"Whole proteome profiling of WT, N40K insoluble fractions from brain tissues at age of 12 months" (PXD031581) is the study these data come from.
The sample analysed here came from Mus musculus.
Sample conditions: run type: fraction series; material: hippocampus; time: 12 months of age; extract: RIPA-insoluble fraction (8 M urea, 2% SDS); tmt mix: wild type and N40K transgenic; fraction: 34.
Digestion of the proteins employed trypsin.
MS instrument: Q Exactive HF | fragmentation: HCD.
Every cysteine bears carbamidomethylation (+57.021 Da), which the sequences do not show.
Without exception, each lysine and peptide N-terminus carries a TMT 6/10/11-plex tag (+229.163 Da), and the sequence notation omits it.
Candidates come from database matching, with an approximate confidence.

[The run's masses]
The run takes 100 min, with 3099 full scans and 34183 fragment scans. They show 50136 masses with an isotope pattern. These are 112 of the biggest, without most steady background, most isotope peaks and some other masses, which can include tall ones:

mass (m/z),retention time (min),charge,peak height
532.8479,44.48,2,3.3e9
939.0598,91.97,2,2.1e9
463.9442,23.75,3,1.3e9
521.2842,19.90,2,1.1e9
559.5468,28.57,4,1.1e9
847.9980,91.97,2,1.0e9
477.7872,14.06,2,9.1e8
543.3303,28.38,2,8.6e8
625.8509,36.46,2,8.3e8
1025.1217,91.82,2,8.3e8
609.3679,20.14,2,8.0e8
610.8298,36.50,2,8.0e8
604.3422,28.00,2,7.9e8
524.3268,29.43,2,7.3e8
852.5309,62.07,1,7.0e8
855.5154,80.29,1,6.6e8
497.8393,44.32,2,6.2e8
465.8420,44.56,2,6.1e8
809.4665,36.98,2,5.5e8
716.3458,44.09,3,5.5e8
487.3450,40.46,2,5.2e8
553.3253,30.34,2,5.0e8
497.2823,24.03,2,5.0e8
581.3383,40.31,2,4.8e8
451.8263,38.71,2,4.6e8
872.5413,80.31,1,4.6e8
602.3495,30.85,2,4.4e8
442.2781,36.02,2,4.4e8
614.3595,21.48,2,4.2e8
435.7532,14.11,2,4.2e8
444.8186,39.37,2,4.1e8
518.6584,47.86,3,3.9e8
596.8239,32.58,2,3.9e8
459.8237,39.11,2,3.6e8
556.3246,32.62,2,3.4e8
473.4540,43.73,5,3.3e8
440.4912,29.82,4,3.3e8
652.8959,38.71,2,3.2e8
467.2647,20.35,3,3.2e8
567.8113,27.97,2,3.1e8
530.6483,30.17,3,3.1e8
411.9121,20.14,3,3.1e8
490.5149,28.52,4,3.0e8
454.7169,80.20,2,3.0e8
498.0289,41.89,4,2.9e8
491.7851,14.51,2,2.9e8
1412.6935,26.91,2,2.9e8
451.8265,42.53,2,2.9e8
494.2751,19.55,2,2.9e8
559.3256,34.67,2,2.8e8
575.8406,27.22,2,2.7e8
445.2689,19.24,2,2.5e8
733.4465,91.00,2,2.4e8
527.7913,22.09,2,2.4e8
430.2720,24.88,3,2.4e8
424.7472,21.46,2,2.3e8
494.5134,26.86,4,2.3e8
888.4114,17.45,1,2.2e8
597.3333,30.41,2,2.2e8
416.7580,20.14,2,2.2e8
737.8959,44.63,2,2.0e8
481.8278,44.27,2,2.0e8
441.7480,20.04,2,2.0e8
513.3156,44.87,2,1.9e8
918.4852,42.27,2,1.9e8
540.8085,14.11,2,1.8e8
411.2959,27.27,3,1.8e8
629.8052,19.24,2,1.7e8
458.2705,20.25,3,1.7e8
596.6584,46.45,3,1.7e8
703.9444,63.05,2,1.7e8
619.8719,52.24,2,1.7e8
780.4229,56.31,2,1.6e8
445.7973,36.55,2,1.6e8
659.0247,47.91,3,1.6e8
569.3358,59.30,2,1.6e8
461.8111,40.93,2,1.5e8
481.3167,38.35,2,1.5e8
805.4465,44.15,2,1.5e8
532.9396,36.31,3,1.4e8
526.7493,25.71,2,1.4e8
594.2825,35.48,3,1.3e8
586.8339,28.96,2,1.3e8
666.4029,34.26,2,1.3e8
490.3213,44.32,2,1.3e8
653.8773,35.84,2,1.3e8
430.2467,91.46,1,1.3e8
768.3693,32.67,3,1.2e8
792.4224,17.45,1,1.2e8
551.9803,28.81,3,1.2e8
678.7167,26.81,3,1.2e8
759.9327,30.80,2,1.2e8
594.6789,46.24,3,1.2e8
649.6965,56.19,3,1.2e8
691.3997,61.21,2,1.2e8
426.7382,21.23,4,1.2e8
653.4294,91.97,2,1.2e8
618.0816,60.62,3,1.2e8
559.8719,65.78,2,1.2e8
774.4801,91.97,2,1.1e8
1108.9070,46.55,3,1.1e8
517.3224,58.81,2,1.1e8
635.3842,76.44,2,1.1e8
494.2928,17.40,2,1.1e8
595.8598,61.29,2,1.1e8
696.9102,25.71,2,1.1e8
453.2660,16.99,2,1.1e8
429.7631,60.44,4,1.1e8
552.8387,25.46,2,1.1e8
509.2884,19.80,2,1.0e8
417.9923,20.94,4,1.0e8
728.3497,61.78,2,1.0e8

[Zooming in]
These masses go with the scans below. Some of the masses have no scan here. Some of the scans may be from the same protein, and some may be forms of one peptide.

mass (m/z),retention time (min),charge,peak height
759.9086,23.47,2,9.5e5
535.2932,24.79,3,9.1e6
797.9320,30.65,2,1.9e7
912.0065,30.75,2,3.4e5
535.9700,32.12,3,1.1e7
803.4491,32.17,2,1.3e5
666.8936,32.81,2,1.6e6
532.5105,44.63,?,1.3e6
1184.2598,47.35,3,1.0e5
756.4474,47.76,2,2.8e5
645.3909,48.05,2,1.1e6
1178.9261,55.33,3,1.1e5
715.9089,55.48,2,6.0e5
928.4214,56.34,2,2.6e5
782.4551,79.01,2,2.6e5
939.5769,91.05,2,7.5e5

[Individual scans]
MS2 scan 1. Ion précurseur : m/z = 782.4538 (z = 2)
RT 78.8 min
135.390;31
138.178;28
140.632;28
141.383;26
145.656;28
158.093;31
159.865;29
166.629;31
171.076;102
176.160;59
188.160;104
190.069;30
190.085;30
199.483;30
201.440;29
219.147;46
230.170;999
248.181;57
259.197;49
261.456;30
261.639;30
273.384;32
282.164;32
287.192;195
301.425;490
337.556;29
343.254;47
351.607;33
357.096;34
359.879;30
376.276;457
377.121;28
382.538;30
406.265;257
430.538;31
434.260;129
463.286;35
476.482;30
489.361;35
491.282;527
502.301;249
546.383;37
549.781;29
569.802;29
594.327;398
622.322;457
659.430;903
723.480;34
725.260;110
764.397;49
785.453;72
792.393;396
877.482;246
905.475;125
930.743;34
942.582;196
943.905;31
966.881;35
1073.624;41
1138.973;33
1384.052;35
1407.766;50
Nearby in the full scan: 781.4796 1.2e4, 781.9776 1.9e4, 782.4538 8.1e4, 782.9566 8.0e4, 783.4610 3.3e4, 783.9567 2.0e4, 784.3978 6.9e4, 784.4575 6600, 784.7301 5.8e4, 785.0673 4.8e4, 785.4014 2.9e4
Ranked matches:
* GFGMP[+15.9949]GLP[+15.9949]GLK | moderate
Interpreted peaks: 171.076 int P[+15.9949]G, 230.170 whole tag, 259.197 a1, 287.192 b1, 376.276 y1, 406.265 a2, 434.260 b2, 463.286 a3, 489.361 y2, 491.282 b3, 546.383 y3, 594.327 a4, 622.322 b4, 659.430 y4, 764.397 a6, 792.393 b6, 877.482 a7, 905.475 b7, 942.582 y7, 1073.624 y8

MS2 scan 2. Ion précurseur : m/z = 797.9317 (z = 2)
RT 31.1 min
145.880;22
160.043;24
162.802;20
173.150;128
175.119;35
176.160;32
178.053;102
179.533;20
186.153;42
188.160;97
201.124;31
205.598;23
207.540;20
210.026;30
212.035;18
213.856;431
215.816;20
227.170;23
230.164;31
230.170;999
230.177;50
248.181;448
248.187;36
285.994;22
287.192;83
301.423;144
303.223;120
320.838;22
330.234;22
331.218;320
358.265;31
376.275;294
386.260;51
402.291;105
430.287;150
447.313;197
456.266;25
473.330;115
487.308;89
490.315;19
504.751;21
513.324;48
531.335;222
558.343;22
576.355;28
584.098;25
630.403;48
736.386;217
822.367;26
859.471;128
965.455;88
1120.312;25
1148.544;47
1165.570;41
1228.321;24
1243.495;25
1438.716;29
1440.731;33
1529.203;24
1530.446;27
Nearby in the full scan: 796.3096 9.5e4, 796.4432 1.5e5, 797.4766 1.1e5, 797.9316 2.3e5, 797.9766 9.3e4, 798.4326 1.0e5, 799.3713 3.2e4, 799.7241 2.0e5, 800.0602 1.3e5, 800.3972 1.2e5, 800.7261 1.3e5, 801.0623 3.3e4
Ranked matches:
* TVTVNDCEAK | very strong
Interpreted peaks: 230.170 whole tag, 303.223 a1, 331.218 b1, 358.265 y1-H2O, 376.275 y1, 402.291 a2, 430.287 b2, 447.313 y2, 513.324 b3-H2O, 531.335 b3, 558.343 y3-H2O, 576.355 y3, 630.403 b4, 736.386 y4, 859.471 b6, 965.455 y6, 1148.544 b8, 1165.570 y8

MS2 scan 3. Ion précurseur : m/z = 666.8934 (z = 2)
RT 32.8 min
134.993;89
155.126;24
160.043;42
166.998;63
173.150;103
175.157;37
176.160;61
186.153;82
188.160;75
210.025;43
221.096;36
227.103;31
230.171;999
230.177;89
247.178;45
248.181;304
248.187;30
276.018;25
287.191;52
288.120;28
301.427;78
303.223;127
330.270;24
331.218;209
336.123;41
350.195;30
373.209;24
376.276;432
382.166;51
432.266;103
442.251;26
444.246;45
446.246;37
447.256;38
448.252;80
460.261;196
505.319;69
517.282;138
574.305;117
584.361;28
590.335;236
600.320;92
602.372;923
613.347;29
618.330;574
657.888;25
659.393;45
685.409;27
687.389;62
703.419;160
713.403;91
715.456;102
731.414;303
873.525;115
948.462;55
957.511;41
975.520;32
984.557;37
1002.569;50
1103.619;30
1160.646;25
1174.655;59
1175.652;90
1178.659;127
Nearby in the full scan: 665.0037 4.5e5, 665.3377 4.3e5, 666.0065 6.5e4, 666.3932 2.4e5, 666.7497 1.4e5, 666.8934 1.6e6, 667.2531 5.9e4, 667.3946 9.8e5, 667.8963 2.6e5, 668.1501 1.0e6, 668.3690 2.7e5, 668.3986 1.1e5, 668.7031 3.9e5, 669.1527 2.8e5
Ranked matches:
* TEGTLPEK | very strong
Interpreted peaks: 227.103 int PE, 230.171 whole tag, 288.120 int EGT, 303.223 a1, 331.218 b1, 376.276 y1, 432.266 a2, 442.251 b2-H2O, 460.261 b2, 505.319 y2, 517.282 b3, 584.361 y3-H2O, 590.335 a4, 600.320 b4-H2O, 602.372 y3, 618.330 b4, 657.888 precursor-H2O^2, 703.419 a5, 713.403 b5-H2O, 715.456 y4, 731.414 b5, 873.525 y6, 957.511 b7, 984.557 y7-H2O, 1002.569 y7

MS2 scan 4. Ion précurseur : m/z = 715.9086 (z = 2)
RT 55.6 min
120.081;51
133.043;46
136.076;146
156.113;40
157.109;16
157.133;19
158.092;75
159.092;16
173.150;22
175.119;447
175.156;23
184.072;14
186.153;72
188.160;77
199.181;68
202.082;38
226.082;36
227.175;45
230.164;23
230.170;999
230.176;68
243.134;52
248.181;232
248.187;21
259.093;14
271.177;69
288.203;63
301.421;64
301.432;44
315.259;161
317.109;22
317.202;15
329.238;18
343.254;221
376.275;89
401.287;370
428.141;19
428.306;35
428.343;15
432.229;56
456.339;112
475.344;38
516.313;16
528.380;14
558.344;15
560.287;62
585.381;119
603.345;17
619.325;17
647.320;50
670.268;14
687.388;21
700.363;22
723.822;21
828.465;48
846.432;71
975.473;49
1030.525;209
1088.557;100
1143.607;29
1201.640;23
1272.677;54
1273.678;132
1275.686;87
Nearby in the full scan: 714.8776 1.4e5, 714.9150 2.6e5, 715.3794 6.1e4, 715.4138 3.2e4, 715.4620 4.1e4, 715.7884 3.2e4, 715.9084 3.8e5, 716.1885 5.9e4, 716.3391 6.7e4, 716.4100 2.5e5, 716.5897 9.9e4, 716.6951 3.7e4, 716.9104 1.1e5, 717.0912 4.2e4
Ranked matches:
* ILEENSDLIR | very strong
Interpreted peaks: 157.109 y1-H2O, 158.092 y1-NH3, 175.119 y1, 184.072 int NS-H2O, 199.181 int LI-CO, 202.082 int NS, 227.175 int LI, 230.170 whole tag, 243.134 int LE, 259.093 int EE, 271.177 y2-NH3, 288.203 y2, 315.259 a1, 317.109 int NSD, 343.254 b1, 401.287 y3, 428.343 a2, 456.339 b2, 516.313 y4, 585.381 b3, 603.345 y5, 700.363 y6-NH3, 828.465 b5, 846.432 y7, 975.473 y8, 1030.525 b7, 1088.557 y9, 1143.607 b8

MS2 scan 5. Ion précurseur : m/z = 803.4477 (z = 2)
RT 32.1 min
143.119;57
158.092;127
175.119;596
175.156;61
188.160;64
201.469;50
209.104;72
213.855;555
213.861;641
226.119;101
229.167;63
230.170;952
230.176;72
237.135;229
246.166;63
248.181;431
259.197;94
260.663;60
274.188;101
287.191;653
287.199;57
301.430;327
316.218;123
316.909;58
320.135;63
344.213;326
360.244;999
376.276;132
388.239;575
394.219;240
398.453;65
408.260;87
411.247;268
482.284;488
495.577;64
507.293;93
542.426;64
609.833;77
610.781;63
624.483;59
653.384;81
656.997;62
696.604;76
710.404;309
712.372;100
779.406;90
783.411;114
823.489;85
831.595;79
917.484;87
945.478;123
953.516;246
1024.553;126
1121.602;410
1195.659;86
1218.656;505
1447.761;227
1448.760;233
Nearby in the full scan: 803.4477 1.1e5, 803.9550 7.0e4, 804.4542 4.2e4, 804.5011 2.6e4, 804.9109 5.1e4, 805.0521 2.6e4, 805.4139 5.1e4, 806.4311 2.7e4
Ranked matches:
* GTPPAGLATEAHVR | very strong
Interpreted peaks: 158.092 y1-NH3, 175.119 y1, 209.104 int AH, 226.119 int PAG, 230.170 whole tag, 237.135 int HV, 259.197 a1, 274.188 y2, 287.191 b1, 360.244 a2, 388.239 b2, 394.219 y3-NH3, 411.247 y3, 482.284 y4, 507.293 int PPAGLA, 609.833 y12^2, 653.384 b5, 710.404 b6, 712.372 y6, 783.411 y7, 823.489 b7, 953.516 y9, 1024.553 y10, 1121.602 y11, 1195.659 b11, 1218.656 y12

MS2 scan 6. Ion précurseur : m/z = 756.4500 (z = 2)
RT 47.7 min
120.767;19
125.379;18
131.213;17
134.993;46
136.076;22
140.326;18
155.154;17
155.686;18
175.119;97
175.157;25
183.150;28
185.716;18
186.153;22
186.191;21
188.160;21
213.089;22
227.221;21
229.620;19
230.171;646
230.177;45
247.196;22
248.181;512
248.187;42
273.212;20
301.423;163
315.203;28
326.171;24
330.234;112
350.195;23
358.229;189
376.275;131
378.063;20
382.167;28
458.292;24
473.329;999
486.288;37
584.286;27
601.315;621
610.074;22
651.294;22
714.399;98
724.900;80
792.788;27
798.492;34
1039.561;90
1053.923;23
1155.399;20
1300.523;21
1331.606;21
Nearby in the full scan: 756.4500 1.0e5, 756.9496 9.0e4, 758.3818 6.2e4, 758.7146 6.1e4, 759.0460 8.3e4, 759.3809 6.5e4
Ranked matches:
* QQDLPLDPK | very strong
Interpreted peaks: 213.089 int DP, 230.171 whole tag, 326.171 int DLP, 330.234 a1, 358.229 b1, 376.275 y1, 458.292 a2, 473.329 y2, 486.288 b2, 584.286 b3-NH3, 601.315 b3, 714.399 b4, 798.492 y5, 1039.561 b7

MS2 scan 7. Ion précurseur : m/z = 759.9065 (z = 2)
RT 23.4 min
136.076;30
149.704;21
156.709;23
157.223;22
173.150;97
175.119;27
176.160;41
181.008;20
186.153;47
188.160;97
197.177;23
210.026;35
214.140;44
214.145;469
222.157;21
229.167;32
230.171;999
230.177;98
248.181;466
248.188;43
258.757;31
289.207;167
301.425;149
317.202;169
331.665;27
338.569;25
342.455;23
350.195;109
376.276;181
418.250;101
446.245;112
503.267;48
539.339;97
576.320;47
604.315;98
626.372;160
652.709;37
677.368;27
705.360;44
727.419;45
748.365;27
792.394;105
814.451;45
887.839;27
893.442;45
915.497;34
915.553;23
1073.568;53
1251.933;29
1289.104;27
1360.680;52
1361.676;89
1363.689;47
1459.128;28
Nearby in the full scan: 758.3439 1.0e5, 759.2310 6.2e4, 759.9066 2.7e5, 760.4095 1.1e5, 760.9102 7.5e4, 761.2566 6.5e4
Ranked matches:
* SEGTTSTSYK | very strong
Interpreted peaks: 136.076 Y immonium, 230.171 whole tag, 289.207 a1, 317.202 b1, 376.276 y1, 418.250 a2, 446.245 b2, 503.267 b3, 539.339 y2, 576.320 a4, 604.315 b4, 626.372 y3, 677.368 a5, 705.360 b5, 727.419 y4, 792.394 b6, 814.451 y5, 893.442 b7, 915.497 y6, 1073.568 y8

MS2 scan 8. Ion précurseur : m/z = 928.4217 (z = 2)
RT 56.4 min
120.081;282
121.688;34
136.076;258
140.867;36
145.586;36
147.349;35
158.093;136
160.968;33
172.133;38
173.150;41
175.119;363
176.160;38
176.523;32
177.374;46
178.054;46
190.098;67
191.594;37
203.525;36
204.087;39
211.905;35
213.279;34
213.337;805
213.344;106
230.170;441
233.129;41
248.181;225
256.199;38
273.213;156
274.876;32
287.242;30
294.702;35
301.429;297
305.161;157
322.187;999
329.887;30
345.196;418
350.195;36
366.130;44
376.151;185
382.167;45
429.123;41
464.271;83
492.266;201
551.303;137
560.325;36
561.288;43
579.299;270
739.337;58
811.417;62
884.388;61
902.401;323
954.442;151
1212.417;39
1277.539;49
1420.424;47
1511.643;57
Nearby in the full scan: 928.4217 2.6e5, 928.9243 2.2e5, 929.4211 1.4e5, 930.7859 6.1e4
Ranked matches:
* DFSPYDYSQSDFR | very strong
Interpreted peaks: 120.081 F immonium, 136.076 Y immonium, 158.093 y1-NH3, 175.119 y1, 230.170 whole tag, 305.161 y2-NH3, 322.187 y2, 345.196 b1, 366.130 int DYS, 376.151 int PYD, 464.271 a2, 492.266 b2, 551.303 a3, 561.288 b3-H2O, 579.299 b3, 739.337 y6, 884.388 y7-H2O, 902.401 y7, 954.442 b6, 1277.539 y10, 1511.643 y12

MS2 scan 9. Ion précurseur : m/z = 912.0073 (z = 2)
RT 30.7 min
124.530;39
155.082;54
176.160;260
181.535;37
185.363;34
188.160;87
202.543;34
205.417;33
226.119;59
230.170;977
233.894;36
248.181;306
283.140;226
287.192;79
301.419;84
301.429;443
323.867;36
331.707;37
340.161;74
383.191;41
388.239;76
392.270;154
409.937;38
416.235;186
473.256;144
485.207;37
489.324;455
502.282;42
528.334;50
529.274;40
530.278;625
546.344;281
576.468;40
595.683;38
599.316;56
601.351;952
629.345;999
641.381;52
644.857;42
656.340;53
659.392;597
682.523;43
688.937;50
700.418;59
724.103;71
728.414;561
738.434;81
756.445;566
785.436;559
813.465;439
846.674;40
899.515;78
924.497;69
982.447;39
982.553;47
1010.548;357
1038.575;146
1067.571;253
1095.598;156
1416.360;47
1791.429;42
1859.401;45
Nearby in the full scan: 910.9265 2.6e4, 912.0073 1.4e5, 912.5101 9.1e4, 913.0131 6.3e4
Ranked matches:
* GEGGVVGPQGPP[+15.9949]GP[+15.9949]K | moderate
Interpreted peaks: 155.082 int GP, 226.119 int PQ, 230.170 whole tag, 283.140 int GPQ, 287.192 b1, 340.161 int GPQG, 388.239 a2, 416.235 b2, 473.256 b3, 489.324 y2, 502.282 a4, 528.334 y3-H2O, 530.278 b4, 546.344 y3, 601.351 a5, 629.345 b5, 641.381 y4-H2O, 659.392 y4, 700.418 a6, 728.414 b6, 756.445 y5, 785.436 b7, 813.465 y6, 924.497 y7-NH3, 982.553 a9, 1010.548 b9, 1038.575 y8, 1067.571 b10, 1095.598 y9

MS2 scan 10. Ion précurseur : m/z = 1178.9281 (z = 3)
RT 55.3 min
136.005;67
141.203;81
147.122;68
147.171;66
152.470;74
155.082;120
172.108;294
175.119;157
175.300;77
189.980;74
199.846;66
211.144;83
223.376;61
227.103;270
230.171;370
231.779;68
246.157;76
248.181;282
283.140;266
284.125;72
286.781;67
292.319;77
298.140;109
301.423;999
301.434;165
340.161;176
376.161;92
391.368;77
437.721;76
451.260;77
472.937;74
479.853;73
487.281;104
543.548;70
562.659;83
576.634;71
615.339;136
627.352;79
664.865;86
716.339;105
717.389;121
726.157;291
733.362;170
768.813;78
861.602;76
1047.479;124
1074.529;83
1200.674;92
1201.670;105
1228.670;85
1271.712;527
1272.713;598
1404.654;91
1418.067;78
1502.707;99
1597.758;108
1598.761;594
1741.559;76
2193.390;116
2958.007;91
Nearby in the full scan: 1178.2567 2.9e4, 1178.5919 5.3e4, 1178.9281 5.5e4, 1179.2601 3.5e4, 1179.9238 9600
Ranked matches:
* RMAEIAAAGQAPGQGPEAPPIQDEGQGPGFEAR picked at isotope +2 | strong
Interpreted peaks: 175.119 y1, 230.171 whole tag, 246.157 y2, 451.260 b6^2, 716.339 y7-NH3, 717.389 b4, 733.362 y7, 1047.479 y10, 1200.674 a10, 1201.670 a10 M+1, 1228.670 b10, 1597.758 y15, 1598.761 y15 M+1

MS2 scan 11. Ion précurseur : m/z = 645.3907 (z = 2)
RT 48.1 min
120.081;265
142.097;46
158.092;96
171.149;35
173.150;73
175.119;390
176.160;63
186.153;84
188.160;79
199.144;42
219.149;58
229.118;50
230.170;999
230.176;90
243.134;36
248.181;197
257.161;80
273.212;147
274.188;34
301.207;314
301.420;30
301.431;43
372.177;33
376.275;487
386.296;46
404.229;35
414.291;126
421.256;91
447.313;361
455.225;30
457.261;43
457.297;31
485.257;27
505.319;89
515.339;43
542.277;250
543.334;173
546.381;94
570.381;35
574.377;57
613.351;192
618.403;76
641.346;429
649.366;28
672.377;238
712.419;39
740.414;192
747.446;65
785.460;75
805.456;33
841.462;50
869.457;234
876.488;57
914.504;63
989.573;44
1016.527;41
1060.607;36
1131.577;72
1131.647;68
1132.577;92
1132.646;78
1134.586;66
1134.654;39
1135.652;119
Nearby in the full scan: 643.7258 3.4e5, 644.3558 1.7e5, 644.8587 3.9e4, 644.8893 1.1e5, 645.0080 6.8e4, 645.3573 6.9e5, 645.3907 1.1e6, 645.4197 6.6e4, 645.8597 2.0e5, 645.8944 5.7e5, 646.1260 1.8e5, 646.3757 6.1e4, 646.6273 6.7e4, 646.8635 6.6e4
Ranked matches:
* ALEELEK | strong
* AIEELEK | very weak
Leucine and isoleucine cannot be told apart here.
Interpreted peaks (first sequence): 230.170 whole tag, 273.212 a1, 301.207 b1, 372.177 int LEE, 376.275 y1, 386.296 a2, 414.291 b2, 505.319 y2, 515.339 a3, 543.334 b3, 618.403 y3, 672.377 b4, 747.446 y4, 785.460 b5, 876.488 y5, 914.504 b6, 989.573 y6

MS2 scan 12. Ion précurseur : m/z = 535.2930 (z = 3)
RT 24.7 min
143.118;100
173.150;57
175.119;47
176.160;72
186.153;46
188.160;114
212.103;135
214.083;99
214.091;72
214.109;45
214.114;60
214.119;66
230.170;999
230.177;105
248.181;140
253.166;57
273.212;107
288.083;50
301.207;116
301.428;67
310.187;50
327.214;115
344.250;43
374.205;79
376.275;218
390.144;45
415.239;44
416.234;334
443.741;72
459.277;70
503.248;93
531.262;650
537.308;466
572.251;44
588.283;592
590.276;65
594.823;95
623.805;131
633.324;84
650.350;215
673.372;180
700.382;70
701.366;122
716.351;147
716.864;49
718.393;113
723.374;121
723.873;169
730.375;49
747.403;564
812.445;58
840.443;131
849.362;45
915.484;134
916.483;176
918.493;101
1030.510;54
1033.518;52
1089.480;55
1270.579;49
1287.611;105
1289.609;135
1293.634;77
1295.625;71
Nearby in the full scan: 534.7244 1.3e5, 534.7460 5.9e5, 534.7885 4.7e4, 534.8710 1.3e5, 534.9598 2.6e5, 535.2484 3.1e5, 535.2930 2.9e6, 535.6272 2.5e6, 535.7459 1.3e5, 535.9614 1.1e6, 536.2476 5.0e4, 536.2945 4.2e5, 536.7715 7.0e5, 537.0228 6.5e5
Ranked matches:
* ADDGLRPNCK | very strong
Interpreted peaks: 212.103 int PN, 230.170 whole tag, 273.212 a1, 288.083 int DDG, 301.207 b1, 327.214 int GLR, 374.205 y4^2, 376.275 y1, 416.234 b2, 443.741 y5-NH3^2, 531.262 b3, 537.308 y7^2, 588.283 b4, 594.823 y8^2, 633.324 y3-NH3, 650.350 y3, 673.372 a5, 701.366 b5, 730.375 y4-NH3, 747.403 y4, 840.443 b6-NH3

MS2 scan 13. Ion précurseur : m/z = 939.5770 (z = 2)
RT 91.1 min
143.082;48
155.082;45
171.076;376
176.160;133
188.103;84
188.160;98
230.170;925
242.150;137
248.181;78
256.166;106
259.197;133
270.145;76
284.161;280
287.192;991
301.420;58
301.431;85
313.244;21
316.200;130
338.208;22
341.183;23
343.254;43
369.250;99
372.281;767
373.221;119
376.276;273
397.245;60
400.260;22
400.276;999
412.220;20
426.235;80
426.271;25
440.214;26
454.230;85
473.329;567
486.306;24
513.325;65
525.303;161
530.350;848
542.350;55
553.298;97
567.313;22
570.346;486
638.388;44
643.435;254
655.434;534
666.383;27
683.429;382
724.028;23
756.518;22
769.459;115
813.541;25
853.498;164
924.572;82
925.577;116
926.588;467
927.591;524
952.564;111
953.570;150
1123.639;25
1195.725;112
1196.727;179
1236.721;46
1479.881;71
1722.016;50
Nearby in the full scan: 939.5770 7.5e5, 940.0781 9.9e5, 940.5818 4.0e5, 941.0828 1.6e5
Ranked matches:
* GLP[+15.9949]GLP[+15.9949]GVP[+15.9949]GLLGPK | moderate
Interpreted peaks: 143.082 int P[+15.9949]G-CO, 155.082 int GP, 171.076 int P[+15.9949]G, 230.170 whole tag, 259.197 a1, 270.145 int P[+15.9949]GV, 284.161 int LP[+15.9949]G, 287.192 b1, 341.183 int GLP[+15.9949]G, 372.281 a2, 376.276 y1, 397.245 int LP[+15.9949]GL, 400.276 b2, 440.214 int P[+15.9949]GVP[+15.9949]G, 454.230 int P[+15.9949]GLP[+15.9949]G, 473.329 y2, 513.325 b3, 530.350 y3, 542.350 a4, 553.298 int P[+15.9949]GLP[+15.9949]GV, 570.346 b4, 643.435 y4, 655.434 a5, 683.429 b5, 756.518 y5, 813.541 y6, 853.498 b7, 924.572 a8, 926.588 y7, 927.591 y7 M+1, 952.564 b8, 1195.725 y10

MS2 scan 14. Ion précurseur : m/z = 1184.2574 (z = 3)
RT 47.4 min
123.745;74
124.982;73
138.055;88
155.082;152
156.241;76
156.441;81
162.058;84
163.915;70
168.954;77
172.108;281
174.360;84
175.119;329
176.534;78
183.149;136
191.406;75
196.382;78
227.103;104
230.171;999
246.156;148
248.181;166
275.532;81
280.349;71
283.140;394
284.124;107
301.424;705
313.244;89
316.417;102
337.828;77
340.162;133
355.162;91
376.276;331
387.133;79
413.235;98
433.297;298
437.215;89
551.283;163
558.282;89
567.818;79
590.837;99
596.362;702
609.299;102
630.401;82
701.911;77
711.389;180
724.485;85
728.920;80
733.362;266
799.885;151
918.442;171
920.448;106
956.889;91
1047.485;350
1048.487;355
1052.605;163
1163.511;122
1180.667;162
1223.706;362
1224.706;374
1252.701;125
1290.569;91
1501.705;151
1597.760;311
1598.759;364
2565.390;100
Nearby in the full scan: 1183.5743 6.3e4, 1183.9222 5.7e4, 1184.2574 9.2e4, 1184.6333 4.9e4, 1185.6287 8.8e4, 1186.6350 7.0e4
Ranked matches:
* RMAEIAAAGQAP[+15.9949]GQGPEAPPIQDEGQGPGFEAR picked at isotope +2 | weak
* RM[+15.9949]AEIAAAGQAPGQGPEAPPIQDEGQGPGFEAR picked at isotope +2 | very weak
The doubt is over which residue is modified.
Interpreted peaks (first sequence): 175.119 y1, 230.171 whole tag, 246.156 y2, 733.362 y7, 918.442 y9, 1047.485 y10, 1048.487 y10 M+1, 1290.569 y12, 1597.760 y15, 1598.759 y15 M+1

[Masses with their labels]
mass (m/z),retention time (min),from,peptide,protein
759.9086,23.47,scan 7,SEGTTSTSYK,Zdhhc5
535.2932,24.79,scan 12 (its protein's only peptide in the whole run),ADDGLRPNCK,Kcnd3 (rests on one peptide)
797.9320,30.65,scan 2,TVTVNDCEAK,Slc6a11
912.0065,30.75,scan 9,GEGGVVGPQGPP[+15.9949]GP[+15.9949]K (uncertain),"Col8a1, if the peptide is right"
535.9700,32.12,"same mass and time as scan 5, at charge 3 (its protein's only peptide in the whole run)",GTPPAGLATEAHVR,Endod1 (rests on one peptide)
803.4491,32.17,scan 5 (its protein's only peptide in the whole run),GTPPAGLATEAHVR,Endod1 (rests on one peptide)
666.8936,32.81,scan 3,TEGTLPEK,Slc6a11
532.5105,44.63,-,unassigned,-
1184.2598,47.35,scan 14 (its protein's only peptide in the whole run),RMAEIAAAGQAP[+15.9949]GQGPEAPPIQDEGQGPGFEAR picked at isotope +2 (only a guess),"Camta2, if the peptide is right (rests on one peptide)"
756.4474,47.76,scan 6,QQDLPLDPK,Wdr81
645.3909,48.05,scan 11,ALEELEK,Wdr81 (or a close relative)
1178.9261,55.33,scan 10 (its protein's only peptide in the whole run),RMAEIAAAGQAPGQGPEAPPIQDEGQGPGFEAR picked at isotope +2,Camta2 (rests on one peptide)
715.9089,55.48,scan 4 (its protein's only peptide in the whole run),ILEENSDLIR,Efl1 (rests on one peptide)
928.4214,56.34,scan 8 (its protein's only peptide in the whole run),DFSPYDYSQSDFR,Exosc10 (rests on one peptide)
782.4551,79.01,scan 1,GFGMP[+15.9949]GLP[+15.9949]GLK (uncertain),"Col8a1, if the peptide is right"
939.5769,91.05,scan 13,GLP[+15.9949]GLP[+15.9949]GVP[+15.9949]GLLGPK (uncertain),"Col8a1, if the peptide is right"

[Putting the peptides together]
- Scans 2 and 3: 2 peptides of Sodium- and chloride-dependent GABA transporter 3 (Slc6a11, P31650). These scans cover residues 571-578 and 601-610 of its 627 residues.
- Scans 6 and 11: 2 peptides of WD repeat-containing protein 81 (Wdr81, Q5ND34). These scans cover residues 726-732 and 1433-1441 of its 1934 residues. 1 of the peptides could also come from a close relative.